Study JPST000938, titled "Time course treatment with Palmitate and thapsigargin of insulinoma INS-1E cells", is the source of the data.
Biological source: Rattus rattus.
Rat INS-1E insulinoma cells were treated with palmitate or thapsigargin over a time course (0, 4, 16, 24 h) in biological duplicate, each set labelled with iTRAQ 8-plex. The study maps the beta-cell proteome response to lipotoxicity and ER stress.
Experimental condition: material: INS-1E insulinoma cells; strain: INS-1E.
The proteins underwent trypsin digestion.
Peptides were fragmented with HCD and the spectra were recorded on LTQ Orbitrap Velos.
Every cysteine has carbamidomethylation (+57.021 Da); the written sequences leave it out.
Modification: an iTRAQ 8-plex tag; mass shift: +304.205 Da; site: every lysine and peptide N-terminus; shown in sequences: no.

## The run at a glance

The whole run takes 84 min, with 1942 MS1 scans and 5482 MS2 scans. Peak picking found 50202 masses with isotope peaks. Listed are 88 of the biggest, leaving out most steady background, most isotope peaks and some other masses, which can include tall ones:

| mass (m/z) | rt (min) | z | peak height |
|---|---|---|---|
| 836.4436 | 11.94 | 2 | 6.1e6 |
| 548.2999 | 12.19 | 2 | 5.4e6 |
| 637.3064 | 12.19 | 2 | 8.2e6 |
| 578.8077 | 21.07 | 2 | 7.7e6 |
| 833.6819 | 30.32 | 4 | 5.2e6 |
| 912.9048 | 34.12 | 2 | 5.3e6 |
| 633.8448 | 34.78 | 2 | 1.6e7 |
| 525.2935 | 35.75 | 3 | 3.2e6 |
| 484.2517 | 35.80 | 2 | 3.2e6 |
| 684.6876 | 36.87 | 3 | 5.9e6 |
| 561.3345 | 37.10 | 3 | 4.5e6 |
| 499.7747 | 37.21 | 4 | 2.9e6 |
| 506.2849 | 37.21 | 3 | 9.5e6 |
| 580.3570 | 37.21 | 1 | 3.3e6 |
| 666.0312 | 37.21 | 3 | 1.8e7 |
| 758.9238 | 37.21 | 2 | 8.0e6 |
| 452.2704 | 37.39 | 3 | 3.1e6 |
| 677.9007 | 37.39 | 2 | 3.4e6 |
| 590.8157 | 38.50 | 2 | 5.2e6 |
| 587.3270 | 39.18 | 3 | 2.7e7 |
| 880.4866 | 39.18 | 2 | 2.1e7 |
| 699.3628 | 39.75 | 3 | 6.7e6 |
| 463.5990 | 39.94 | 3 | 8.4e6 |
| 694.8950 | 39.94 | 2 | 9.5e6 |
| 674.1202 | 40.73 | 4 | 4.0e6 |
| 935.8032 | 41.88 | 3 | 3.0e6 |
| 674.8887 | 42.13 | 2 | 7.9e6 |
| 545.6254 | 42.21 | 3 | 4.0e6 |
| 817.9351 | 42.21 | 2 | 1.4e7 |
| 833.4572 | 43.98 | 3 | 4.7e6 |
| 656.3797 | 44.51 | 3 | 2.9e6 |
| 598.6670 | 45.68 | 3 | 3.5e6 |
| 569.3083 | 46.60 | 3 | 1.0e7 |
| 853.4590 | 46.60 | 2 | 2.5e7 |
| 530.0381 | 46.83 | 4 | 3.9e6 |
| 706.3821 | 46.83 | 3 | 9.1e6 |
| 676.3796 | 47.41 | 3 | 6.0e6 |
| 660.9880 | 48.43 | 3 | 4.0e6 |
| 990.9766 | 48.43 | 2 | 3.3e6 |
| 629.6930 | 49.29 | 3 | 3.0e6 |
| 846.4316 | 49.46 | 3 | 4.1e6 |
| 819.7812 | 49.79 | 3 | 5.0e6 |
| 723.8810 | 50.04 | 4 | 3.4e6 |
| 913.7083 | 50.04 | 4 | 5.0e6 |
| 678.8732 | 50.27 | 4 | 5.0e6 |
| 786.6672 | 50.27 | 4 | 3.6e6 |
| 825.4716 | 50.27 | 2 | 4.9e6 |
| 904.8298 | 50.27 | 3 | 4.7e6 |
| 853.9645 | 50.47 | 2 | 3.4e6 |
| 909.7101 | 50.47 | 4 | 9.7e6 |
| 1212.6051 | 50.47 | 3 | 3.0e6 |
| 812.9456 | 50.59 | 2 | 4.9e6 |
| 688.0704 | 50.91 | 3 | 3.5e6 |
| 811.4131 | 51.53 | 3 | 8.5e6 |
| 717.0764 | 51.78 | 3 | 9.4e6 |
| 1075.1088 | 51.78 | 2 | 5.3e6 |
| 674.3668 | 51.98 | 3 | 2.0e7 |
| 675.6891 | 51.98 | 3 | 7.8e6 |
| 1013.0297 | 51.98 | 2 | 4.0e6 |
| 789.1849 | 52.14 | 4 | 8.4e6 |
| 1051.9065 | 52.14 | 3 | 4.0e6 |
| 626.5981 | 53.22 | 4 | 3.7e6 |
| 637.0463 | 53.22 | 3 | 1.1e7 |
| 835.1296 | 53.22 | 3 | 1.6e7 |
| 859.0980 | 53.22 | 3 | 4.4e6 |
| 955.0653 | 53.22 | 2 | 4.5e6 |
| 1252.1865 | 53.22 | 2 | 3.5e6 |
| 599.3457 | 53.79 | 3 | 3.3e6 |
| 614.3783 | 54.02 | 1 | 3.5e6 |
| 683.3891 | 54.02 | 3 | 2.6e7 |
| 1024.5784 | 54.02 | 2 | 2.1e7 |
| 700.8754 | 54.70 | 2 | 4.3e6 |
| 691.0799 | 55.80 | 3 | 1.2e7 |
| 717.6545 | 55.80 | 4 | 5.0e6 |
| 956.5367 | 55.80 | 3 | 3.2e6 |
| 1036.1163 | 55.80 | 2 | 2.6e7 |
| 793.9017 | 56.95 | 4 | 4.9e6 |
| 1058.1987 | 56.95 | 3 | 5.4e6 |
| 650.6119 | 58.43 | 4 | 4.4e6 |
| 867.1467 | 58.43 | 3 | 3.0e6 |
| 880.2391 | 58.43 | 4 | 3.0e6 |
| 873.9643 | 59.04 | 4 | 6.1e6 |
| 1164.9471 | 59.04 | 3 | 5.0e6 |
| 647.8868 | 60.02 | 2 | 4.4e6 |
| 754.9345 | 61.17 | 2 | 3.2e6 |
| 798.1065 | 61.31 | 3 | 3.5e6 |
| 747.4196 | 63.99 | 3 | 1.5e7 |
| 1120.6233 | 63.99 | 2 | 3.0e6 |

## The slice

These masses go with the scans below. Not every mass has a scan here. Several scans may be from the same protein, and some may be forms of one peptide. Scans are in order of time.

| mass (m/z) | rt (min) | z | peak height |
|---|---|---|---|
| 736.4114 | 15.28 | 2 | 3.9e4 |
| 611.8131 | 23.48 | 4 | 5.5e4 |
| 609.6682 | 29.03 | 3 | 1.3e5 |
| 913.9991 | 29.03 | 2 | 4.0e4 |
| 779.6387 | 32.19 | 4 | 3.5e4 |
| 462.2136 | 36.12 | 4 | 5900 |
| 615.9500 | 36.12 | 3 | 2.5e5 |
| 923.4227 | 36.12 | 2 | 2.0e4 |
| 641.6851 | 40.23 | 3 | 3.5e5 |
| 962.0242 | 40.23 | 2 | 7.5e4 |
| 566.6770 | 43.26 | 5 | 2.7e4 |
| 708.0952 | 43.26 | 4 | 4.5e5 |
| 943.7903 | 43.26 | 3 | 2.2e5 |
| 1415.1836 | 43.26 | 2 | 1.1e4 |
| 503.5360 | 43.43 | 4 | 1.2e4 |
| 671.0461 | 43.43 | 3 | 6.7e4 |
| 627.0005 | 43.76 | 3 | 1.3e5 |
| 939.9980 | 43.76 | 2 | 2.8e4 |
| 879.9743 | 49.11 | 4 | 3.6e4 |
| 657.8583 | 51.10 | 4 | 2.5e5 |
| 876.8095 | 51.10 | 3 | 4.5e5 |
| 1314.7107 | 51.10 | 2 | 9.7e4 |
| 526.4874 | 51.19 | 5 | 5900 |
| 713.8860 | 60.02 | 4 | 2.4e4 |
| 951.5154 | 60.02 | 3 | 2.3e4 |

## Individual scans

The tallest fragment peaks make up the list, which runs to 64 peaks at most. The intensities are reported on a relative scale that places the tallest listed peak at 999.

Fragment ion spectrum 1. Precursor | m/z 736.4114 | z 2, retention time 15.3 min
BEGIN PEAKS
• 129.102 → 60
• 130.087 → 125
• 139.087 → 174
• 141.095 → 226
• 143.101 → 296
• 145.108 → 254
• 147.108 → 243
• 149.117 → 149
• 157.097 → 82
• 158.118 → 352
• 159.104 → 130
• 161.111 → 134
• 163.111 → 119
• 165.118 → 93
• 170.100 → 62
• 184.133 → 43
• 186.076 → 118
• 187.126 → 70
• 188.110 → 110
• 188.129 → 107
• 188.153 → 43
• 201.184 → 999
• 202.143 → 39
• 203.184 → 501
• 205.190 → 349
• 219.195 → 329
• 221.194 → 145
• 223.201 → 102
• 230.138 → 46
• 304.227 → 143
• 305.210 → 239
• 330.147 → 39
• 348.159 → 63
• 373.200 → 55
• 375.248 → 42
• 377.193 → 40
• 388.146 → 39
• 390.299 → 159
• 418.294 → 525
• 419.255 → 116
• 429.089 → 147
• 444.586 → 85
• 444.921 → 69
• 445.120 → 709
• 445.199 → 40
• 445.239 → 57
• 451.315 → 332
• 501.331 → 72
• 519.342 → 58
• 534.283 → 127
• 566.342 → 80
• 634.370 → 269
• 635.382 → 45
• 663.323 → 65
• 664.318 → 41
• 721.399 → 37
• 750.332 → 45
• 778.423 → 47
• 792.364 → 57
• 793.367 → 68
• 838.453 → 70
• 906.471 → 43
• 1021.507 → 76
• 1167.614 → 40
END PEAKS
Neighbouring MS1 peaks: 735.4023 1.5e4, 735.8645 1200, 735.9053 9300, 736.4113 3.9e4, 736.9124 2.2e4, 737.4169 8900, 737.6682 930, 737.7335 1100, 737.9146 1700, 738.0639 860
Hits:
- ITDSGQDK [near certain]
Annotation: intact tag (305.210); a1 (390.299); b1 (418.294); y1 (451.315); b2-H2O (501.331); b2 (519.342); y2 (566.342); b3 (634.370); b3 iso1 (635.382); b4 (721.399); b5 (778.423); y5 (838.453); b6 (906.471); b7 (1021.507)

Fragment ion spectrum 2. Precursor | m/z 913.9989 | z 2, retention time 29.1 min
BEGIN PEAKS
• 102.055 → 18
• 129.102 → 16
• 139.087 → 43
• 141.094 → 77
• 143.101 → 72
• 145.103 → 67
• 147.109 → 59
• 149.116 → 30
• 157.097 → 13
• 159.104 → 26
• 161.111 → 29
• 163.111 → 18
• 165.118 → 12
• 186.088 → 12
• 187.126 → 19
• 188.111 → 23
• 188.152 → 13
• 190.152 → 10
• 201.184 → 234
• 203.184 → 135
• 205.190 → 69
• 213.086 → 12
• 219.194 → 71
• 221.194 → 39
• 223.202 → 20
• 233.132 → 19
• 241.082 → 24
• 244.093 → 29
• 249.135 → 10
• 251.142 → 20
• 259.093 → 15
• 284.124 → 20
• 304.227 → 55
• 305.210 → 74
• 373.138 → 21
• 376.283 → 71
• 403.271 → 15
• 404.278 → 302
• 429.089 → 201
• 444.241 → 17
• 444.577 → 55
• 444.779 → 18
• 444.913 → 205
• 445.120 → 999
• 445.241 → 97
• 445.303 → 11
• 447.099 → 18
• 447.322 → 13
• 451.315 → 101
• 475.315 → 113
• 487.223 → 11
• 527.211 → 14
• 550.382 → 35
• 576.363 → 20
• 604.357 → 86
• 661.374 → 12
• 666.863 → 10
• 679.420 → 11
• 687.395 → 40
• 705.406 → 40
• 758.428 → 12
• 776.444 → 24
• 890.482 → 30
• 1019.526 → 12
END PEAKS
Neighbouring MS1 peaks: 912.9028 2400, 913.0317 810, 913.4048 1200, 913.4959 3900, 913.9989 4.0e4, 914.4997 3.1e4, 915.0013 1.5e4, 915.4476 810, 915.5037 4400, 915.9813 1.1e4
Hits:
- VAETANEEEVK [near certain]
Annotation: imm E (102.055); intact tag (305.210); internal NEE (373.138); a1 (376.283); b1 (404.278); a2 (447.322); y1 (451.315); b2 (475.315); y2 (550.382); a3 (576.363); b3 (604.357); y3 (679.420); b4-H2O (687.395); b4 (705.406); b5-H2O (758.428); b5 (776.444); b6 (890.482); b7 (1019.526)

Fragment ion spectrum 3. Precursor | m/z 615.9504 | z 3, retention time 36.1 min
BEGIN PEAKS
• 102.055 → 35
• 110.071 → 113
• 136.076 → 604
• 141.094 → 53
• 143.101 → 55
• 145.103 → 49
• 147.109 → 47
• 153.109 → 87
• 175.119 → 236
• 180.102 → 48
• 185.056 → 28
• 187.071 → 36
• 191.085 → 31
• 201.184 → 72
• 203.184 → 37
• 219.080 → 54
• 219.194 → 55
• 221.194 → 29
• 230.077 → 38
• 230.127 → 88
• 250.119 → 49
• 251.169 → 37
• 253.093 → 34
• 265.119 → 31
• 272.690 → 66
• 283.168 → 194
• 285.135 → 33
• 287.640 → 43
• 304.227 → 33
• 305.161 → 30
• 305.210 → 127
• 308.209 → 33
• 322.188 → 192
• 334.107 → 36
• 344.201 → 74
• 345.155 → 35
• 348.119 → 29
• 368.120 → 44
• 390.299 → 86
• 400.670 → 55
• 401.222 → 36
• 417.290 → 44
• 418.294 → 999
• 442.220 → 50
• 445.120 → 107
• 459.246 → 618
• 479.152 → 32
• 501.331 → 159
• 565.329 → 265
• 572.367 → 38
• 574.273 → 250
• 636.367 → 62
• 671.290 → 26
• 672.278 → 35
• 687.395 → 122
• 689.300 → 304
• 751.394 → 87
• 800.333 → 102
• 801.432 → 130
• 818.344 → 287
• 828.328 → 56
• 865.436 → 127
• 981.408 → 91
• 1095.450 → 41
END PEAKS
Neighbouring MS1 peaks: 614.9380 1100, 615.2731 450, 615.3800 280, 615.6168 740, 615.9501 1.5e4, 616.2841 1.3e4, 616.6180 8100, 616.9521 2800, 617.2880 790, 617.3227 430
Hits:
- LM(+15.99)ADNYEDDHFR [near certain]
Annotation: imm E (102.055); imm H (110.071); imm Y (136.076); y1 (175.119); internal AD (187.071); internal M(+15.99)A-CO (191.085); internal M(+15.99)A (219.080); internal DN (230.077); y3²⁺ (230.127); internal DH (253.093); internal HF (285.135); y4²⁺ (287.640); y2-NH3 (305.161); intact tag (305.210); y2 (322.188); internal M(+15.99)AD (334.107); y5²⁺ (345.155); internal DDH (368.120); a1 (390.299); y6-H2O²⁺ (400.670); b1 (418.294); y3-NH3 (442.220); y3 (459.246); b2-CH4SO (501.331); b2 (565.329); b3-CH4SO (572.367); y4 (574.273); b3 (636.367); y5-H2O (671.290); y5-NH3 (672.278); b4-CH4SO (687.395); y5 (689.300); b4 (751.394); y6-H2O (800.333); b5-CH4SO (801.432); y6 (818.344); b5 (865.436); y7 (981.408); y8 (1095.450)

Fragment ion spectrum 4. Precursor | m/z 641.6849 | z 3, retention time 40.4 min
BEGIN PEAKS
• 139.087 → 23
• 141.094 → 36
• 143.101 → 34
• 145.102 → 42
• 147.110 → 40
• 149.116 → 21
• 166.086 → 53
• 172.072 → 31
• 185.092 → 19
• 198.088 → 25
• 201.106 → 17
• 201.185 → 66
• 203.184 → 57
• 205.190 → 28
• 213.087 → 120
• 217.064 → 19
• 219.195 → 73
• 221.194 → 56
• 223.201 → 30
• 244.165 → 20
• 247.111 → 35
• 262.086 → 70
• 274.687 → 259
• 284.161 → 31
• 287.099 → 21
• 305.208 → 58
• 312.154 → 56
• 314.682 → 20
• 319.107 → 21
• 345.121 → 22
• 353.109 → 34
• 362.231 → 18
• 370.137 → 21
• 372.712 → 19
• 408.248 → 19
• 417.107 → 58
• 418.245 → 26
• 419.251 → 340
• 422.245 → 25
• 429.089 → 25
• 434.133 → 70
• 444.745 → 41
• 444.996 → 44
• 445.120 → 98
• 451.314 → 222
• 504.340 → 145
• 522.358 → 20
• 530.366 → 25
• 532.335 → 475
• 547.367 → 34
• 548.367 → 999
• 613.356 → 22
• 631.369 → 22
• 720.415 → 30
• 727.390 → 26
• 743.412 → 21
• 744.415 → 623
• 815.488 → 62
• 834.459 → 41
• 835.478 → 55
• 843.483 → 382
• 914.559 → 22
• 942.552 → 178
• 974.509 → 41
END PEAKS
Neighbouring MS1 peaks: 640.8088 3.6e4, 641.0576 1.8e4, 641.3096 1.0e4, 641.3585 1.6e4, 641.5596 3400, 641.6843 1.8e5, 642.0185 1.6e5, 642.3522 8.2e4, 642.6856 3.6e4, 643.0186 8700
Hits:
- NLPDVVM(+15.99)NGDPK [near certain]
Annotation: internal NG (172.072); internal PD-CO (185.092); internal PD (213.087); internal VM(+15.99) (247.111); internal M(+15.99)N (262.086); y2²⁺ (274.687); internal NGD (287.099); intact tag (305.208); internal PDV (312.154); internal M(+15.99)NG (319.107); b1 (419.251); internal M(+15.99)NGD (434.133); y1 (451.314); a2 (504.340); b2 (532.335); y2 (548.367); y4 (720.415); b4-NH3 (727.390); b4 (744.415); a5 (815.488); y5 (834.459); b5 (843.483); a6 (914.559); b6 (942.552)

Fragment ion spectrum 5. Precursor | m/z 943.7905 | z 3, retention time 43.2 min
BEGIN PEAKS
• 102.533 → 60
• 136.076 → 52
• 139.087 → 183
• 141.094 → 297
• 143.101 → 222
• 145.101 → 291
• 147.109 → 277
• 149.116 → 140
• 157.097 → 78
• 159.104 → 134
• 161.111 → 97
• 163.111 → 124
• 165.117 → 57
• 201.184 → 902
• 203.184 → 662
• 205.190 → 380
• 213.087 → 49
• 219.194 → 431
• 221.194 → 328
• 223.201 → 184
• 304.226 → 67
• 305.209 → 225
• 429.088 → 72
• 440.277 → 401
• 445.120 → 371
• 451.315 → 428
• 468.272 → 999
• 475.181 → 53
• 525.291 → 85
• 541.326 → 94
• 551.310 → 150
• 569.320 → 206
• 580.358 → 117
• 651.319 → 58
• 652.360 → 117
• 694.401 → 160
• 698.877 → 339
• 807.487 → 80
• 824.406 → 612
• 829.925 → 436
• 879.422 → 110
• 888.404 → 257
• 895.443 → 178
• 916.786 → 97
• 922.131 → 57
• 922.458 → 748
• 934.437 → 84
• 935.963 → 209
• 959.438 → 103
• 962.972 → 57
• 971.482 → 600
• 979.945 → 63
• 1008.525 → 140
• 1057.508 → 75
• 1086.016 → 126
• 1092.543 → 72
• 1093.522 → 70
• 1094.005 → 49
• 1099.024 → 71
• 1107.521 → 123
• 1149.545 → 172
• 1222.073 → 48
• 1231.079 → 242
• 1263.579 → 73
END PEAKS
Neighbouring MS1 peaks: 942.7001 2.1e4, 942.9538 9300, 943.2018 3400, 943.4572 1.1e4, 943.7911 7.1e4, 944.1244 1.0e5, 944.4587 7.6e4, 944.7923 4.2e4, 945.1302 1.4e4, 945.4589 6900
Hits:
- YTM(+15.99)GDAPDFDRSQW(+31.99)LNEK [very likely]
Annotation: imm Y (136.076); intact tag (305.209); a1 (440.277); y1 (451.315); b1 (468.272); internal PDFD (475.181); a2 (541.326); b2-H2O (551.310); b2 (569.320); y2 (580.358); b3-CH4SO (652.360); y3 (694.401); y8²⁺ (698.877); y4 (807.487); b5-CH4SO (824.406); y10²⁺ (829.925); b5 (888.404); b6-CH4SO (895.443); prec-CH4SO³⁺ (922.458); y12²⁺ (935.963); b6 (959.438); y13-NH3²⁺ (962.972); y13²⁺ (971.482); y5-NH3 (1008.525); y15²⁺ (1057.508); b8-CH4SO (1107.521)

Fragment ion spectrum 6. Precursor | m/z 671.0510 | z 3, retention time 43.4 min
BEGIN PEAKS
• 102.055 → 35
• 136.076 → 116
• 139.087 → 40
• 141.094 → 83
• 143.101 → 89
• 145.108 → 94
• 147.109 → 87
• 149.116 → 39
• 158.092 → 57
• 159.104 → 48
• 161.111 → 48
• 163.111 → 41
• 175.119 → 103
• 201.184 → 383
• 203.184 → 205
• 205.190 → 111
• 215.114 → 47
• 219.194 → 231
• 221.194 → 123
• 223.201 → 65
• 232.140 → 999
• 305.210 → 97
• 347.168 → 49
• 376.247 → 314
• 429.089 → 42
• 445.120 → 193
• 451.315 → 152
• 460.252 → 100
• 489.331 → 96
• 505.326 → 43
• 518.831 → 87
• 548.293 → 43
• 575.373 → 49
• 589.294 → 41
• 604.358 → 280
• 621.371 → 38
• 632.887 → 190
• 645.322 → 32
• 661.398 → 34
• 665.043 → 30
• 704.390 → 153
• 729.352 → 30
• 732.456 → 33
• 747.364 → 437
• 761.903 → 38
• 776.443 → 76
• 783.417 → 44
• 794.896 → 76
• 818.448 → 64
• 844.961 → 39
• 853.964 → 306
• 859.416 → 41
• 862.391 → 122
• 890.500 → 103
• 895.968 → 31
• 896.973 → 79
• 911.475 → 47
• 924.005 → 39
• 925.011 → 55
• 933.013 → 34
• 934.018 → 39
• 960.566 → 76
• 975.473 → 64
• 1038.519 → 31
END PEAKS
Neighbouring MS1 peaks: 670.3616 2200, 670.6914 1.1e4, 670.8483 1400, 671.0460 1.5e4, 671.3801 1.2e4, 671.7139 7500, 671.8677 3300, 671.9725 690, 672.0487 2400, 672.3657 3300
Hits:
- ALDKLDGTEIN(+0.98)GR [very likely]
Annotation: imm E (102.055); y1-NH3 (158.092); y1 (175.119); y2-NH3 (215.114); y2 (232.140); intact tag (305.210); y3 (347.168); b1 (376.247); y4 (460.252); b2 (489.331); b4²⁺ (518.831); b5²⁺ (575.373); y5 (589.294); b3 (604.358); b6²⁺ (632.887); b7²⁺ (661.398); prec-H2O³⁺ (665.043); y10²⁺ (704.390); y7-H2O (729.352); y7 (747.364); y11²⁺ (761.903); b9²⁺ (776.443); y12²⁺ (818.448); y8 (862.391); b11²⁺ (890.500); y9 (975.473)

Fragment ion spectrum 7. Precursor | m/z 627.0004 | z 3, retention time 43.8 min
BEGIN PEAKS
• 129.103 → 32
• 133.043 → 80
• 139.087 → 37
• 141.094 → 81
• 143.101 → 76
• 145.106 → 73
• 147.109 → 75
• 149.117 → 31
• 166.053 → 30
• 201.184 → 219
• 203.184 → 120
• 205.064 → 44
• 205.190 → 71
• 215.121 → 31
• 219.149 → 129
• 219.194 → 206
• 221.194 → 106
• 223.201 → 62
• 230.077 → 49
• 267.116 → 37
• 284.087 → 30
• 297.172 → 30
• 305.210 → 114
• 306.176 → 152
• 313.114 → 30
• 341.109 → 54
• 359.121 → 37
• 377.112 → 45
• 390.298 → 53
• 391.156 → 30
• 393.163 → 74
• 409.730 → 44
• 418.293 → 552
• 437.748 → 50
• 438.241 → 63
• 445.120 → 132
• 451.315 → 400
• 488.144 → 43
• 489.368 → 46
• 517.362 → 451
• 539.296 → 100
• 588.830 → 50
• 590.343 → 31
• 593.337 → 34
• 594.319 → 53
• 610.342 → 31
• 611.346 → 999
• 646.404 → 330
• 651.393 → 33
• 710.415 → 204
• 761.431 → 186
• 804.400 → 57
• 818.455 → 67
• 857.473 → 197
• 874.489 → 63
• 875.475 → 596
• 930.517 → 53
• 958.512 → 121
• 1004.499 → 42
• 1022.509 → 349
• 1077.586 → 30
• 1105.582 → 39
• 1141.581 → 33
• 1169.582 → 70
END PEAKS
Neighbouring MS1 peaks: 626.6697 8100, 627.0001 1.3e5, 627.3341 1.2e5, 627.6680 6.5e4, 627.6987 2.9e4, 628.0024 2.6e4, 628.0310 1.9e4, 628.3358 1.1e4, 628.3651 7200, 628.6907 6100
Hits:
- LVEN(+0.98)GGM(+15.99)FVCK [near certain]
Annotation: imm C(cam) (133.043); internal GM(+15.99) (205.064); internal N(+0.98)GG (230.077); intact tag (305.210); y2²⁺ (306.176); internal EN(+0.98)GG (359.121); internal N(+0.98)GGM(+15.99) (377.112); a1 (390.298); b1 (418.293); y1 (451.315); a2 (489.368); b2 (517.362); y2-H2O (593.337); y2-NH3 (594.319); y2 (611.346); b3 (646.404); y3 (710.415); b4 (761.431); b5 (818.455); y4 (857.473); b6 (875.475); b7-CH4SO (958.512); b7 (1022.509); b8-CH4SO (1105.582); a8 (1141.581); b8 (1169.582)

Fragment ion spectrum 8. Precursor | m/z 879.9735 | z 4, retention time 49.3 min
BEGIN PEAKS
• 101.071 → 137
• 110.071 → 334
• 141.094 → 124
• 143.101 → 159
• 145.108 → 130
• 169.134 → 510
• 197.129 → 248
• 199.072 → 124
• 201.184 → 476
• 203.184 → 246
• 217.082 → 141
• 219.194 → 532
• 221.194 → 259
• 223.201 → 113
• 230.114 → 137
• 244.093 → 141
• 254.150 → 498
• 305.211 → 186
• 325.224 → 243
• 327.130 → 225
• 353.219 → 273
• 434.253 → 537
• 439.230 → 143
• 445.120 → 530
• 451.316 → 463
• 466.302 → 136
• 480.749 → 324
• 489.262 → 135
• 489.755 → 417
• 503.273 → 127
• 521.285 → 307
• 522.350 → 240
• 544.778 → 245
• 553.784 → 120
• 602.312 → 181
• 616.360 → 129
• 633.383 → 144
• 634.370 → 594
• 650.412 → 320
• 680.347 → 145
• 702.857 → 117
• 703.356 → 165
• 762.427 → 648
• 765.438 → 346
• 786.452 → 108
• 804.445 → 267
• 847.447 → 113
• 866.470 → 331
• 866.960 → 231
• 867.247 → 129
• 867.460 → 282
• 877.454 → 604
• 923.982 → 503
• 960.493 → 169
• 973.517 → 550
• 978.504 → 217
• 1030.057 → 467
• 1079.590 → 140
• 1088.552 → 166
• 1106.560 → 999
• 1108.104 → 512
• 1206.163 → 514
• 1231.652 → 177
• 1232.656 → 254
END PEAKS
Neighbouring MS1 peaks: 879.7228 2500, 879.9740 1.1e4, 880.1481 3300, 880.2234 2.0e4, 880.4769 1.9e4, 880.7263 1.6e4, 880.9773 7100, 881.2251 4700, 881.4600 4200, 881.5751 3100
Hits:
- ESLQDTQPVGVLVDCCKTLDQAK [near certain]
Annotation: imm Q (101.071); internal PV-CO (169.134); internal PV (197.129); internal DT-H2O (199.072); internal DT (217.082); internal TQ (230.114); internal QD (244.093); internal PVG (254.150); intact tag (305.211); internal PVGV (353.219); b1 (434.253); y1 (451.316); internal PVGVL (466.302); b2-H2O (503.273); b2 (521.285); y2 (522.350); b3-H2O (616.360); y3-NH3 (633.383); b3 (634.370); y3 (650.412); b4 (762.427); y4 (765.438); y8²⁺ (786.452); y16³⁺ (804.445); y9²⁺ (866.470); y9²⁺ iso1 (866.960); y9²⁺ iso2 (867.460); b5 (877.454); y10²⁺ (923.982); b6-H2O (960.493); y11²⁺ (973.517); b6 (978.504); y12²⁺ (1030.057); y13²⁺ (1079.590); b7-H2O (1088.552); b7 (1106.560); y14²⁺ (1108.104); y16²⁺ (1206.163)

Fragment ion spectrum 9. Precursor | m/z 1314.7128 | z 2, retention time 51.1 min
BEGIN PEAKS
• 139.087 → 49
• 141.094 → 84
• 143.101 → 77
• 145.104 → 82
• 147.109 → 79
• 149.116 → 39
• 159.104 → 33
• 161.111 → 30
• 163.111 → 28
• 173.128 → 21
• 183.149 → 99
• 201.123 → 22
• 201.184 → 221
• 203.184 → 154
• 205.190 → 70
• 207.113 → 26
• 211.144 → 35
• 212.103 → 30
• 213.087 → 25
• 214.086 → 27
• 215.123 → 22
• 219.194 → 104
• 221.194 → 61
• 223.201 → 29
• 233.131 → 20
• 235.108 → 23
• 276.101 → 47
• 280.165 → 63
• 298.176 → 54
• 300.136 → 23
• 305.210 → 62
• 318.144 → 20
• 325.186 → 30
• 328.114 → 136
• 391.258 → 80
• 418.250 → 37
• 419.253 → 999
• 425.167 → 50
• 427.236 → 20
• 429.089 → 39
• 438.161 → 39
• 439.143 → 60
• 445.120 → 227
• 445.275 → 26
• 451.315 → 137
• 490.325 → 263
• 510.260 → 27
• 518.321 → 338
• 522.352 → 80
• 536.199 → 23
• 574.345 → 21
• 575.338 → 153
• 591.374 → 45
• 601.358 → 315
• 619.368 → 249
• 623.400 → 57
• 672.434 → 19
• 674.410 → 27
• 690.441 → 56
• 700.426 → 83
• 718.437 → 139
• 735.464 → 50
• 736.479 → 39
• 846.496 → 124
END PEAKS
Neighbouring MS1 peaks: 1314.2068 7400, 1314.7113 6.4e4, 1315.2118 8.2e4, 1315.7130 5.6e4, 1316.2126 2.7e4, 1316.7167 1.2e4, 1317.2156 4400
Hits:
- NVTVQPDDPISFM(+15.99)QLTAK [near certain]
Annotation: internal VT-CO (173.128); internal PI-CO (183.149); internal VT (201.123); internal SF-CO (207.113); internal PI (211.144); internal PD (213.087); internal SF (235.108); internal M(+15.99)Q (276.101); internal PIS-H2O (280.165); internal PIS (298.176); intact tag (305.210); internal VQP (325.186); internal PDD (328.114); a1 (391.258); b1 (419.253); internal PDDP (425.167); y1 (451.315); a2 (490.325); b2 (518.321); y2 (522.352); a3 (591.374); b3-H2O (601.358); b3 (619.368); y3 (623.400); a4 (690.441); b4-H2O (700.426); b4 (718.437); y4 (736.479); b5 (846.496)

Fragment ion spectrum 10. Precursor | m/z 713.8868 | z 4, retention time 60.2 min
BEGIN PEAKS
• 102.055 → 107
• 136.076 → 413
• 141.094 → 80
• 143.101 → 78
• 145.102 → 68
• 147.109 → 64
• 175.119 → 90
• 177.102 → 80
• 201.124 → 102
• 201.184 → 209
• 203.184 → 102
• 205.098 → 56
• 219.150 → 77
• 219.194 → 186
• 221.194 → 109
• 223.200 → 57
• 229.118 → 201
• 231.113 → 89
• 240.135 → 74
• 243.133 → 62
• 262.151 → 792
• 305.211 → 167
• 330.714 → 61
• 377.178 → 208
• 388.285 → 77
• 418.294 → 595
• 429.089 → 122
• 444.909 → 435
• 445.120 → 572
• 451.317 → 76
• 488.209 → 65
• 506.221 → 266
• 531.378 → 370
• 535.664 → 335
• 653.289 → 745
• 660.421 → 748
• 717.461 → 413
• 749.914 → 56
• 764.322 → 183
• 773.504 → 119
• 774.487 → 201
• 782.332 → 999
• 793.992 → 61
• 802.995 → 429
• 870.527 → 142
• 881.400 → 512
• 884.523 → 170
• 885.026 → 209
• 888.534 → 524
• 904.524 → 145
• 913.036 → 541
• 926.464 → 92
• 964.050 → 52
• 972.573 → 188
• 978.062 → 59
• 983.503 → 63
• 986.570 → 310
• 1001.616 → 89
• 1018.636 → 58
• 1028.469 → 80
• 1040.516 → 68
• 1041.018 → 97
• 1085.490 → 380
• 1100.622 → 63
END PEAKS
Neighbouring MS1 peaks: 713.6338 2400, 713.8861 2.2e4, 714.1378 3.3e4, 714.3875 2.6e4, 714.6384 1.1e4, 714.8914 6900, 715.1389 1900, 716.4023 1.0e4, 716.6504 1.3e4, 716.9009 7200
Hits:
- LLEIDLKNGYGFVEFEDSR [near certain]
Annotation: imm E (102.055); imm Y (136.076); y1 (175.119); internal GF-CO (177.102); internal ID-CO (201.124); internal GF (205.098); internal ID (229.118); internal LE (243.133); y2 (262.151); intact tag (305.211); y3 (377.178); b1 (418.294); y4-H2O (488.209); y4 (506.221); b2 (531.378); y5 (653.289); b3 (660.421); b7²⁺ (717.461); y6-H2O (764.322); b4 (773.504); b8²⁺ (774.487); y6 (782.332); b9-H2O²⁺ (793.992); b9²⁺ (802.995); b5-H2O (870.527); y7 (881.400); b10²⁺ (884.523); b10²⁺ iso1 (885.026); b5 (888.534); b11-NH3²⁺ (904.524); b11²⁺ (913.036); y13²⁺ (926.464); b12-NH3²⁺ (978.062); b12²⁺ (986.570); b6 (1001.616); y8 (1028.469); y15²⁺ (1040.516); y15²⁺ iso1 (1041.018); y9 (1085.490); b14²⁺ (1100.622)

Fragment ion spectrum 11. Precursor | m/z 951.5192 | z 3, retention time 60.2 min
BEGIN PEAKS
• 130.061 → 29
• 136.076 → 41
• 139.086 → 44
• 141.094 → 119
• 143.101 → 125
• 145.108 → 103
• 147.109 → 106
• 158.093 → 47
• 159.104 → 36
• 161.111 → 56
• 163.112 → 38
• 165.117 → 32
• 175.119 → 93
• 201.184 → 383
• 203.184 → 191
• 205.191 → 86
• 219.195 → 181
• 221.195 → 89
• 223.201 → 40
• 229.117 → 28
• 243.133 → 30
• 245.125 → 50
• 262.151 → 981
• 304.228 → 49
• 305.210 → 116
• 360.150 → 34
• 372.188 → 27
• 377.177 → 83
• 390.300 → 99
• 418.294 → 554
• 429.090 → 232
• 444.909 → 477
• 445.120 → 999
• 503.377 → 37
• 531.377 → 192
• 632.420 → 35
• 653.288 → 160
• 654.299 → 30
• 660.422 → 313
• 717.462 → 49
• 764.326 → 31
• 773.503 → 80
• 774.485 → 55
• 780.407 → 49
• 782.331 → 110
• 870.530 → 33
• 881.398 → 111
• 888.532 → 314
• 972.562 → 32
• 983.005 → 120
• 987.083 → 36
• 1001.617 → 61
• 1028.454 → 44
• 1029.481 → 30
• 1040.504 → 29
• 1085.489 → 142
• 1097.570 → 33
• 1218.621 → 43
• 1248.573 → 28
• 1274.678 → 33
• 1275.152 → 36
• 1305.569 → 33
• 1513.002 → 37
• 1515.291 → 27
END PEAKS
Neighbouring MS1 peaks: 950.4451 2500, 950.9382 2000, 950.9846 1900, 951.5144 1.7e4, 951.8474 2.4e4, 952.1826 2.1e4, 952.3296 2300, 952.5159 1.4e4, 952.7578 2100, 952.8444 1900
Same neutral mass as scan 10, at another charge and at about the same time. Recurring here: that scan's y2, y3, y5, y6, y7, y8, y9 and y15²⁺.
Hits:
- LLEIDLKNGYGFVEFEDSR [very likely]
Annotation: imm Y (136.076); y1-NH3 (158.093); y1 (175.119); internal ID (229.117); internal LE (243.133); y2-NH3 (245.125); y2 (262.151); intact tag (305.210); y3-NH3 (360.150); y3 (377.177); a1 (390.300); b1 (418.294); a2 (503.377); b2 (531.377); a3 (632.420); y5 (653.288); y5 iso1 (654.299); b3 (660.422); b7²⁺ (717.462); y6-H2O (764.326); b4 (773.503); b8²⁺ (774.485); y6 (782.331); b5-H2O (870.530); y7 (881.398); b5 (888.532); y14²⁺ (983.005); b6 (1001.617); y8 (1028.454); y15²⁺ (1040.504); y9 (1085.489); y11 (1305.569)

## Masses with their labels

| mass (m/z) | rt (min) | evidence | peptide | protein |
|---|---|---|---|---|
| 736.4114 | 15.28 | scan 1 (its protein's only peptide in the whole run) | ITDSGQDK | Zc3hav1 (rests on one peptide) |
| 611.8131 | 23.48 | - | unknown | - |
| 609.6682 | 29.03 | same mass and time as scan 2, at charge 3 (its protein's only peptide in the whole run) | VAETANEEEVK | Abce1 (rests on one peptide) |
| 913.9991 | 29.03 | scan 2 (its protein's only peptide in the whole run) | VAETANEEEVK | Abce1 (rests on one peptide) |
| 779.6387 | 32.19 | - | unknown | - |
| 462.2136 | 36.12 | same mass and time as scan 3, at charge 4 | LM(+15.99)ADNYEDDHFR | Erc1 |
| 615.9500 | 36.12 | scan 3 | LM(+15.99)ADNYEDDHFR | Erc1 |
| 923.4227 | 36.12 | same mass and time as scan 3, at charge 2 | LM(+15.99)ADNYEDDHFR | Erc1 |
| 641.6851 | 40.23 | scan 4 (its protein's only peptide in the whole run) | NLPDVVM(+15.99)NGDPK | Nfs1 (rests on one peptide) |
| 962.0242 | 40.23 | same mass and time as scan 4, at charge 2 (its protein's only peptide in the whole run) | NLPDVVM(+15.99)NGDPK | Nfs1 (rests on one peptide) |
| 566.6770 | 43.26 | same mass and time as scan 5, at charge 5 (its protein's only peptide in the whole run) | YTM(+15.99)GDAPDFDRSQW(+31.99)LNEK | Gstm7 (rests on one peptide) |
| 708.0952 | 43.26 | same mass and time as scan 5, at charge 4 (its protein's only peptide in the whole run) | YTM(+15.99)GDAPDFDRSQW(+31.99)LNEK | Gstm7 (rests on one peptide) |
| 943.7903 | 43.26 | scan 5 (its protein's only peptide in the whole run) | YTM(+15.99)GDAPDFDRSQW(+31.99)LNEK | Gstm7 (rests on one peptide) |
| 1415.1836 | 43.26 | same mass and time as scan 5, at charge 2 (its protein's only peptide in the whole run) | YTM(+15.99)GDAPDFDRSQW(+31.99)LNEK | Gstm7 (rests on one peptide) |
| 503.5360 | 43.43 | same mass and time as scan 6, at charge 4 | ALDKLDGTEIN(+0.98)GR | Srsf6 |
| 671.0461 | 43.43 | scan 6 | ALDKLDGTEIN(+0.98)GR | Srsf6 |
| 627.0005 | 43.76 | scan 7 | LVEN(+0.98)GGM(+15.99)FVCK | Supt5h |
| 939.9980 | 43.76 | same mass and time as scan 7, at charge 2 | LVEN(+0.98)GGM(+15.99)FVCK | Supt5h |
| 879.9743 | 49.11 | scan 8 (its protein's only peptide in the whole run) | ESLQDTQPVGVLVDCCKTLDQAK | Nat10 (rests on one peptide) |
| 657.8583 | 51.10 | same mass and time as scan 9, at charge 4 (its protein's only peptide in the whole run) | NVTVQPDDPISFM(+15.99)QLTAK | Copb1 (rests on one peptide) |
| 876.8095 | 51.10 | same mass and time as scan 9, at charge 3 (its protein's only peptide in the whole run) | NVTVQPDDPISFM(+15.99)QLTAK | Copb1 (rests on one peptide) |
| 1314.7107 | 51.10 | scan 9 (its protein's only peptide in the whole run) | NVTVQPDDPISFM(+15.99)QLTAK | Copb1 (rests on one peptide) |
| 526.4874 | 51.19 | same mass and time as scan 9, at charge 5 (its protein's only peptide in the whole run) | NVTVQPDDPISFM(+15.99)QLTAK | Copb1 (rests on one peptide) |
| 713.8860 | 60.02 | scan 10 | LLEIDLKNGYGFVEFEDSR | Srsf6 |
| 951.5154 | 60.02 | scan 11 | LLEIDLKNGYGFVEFEDSR | Srsf6 |

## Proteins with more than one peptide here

- Scans 6, 10 and 11: 2 peptides of Serine/arginine-rich splicing factor 6 (Srsf6, G3V6S8, Rattus norvegicus). These scans cover residues 28-46 and 162-174 of its 339 residues.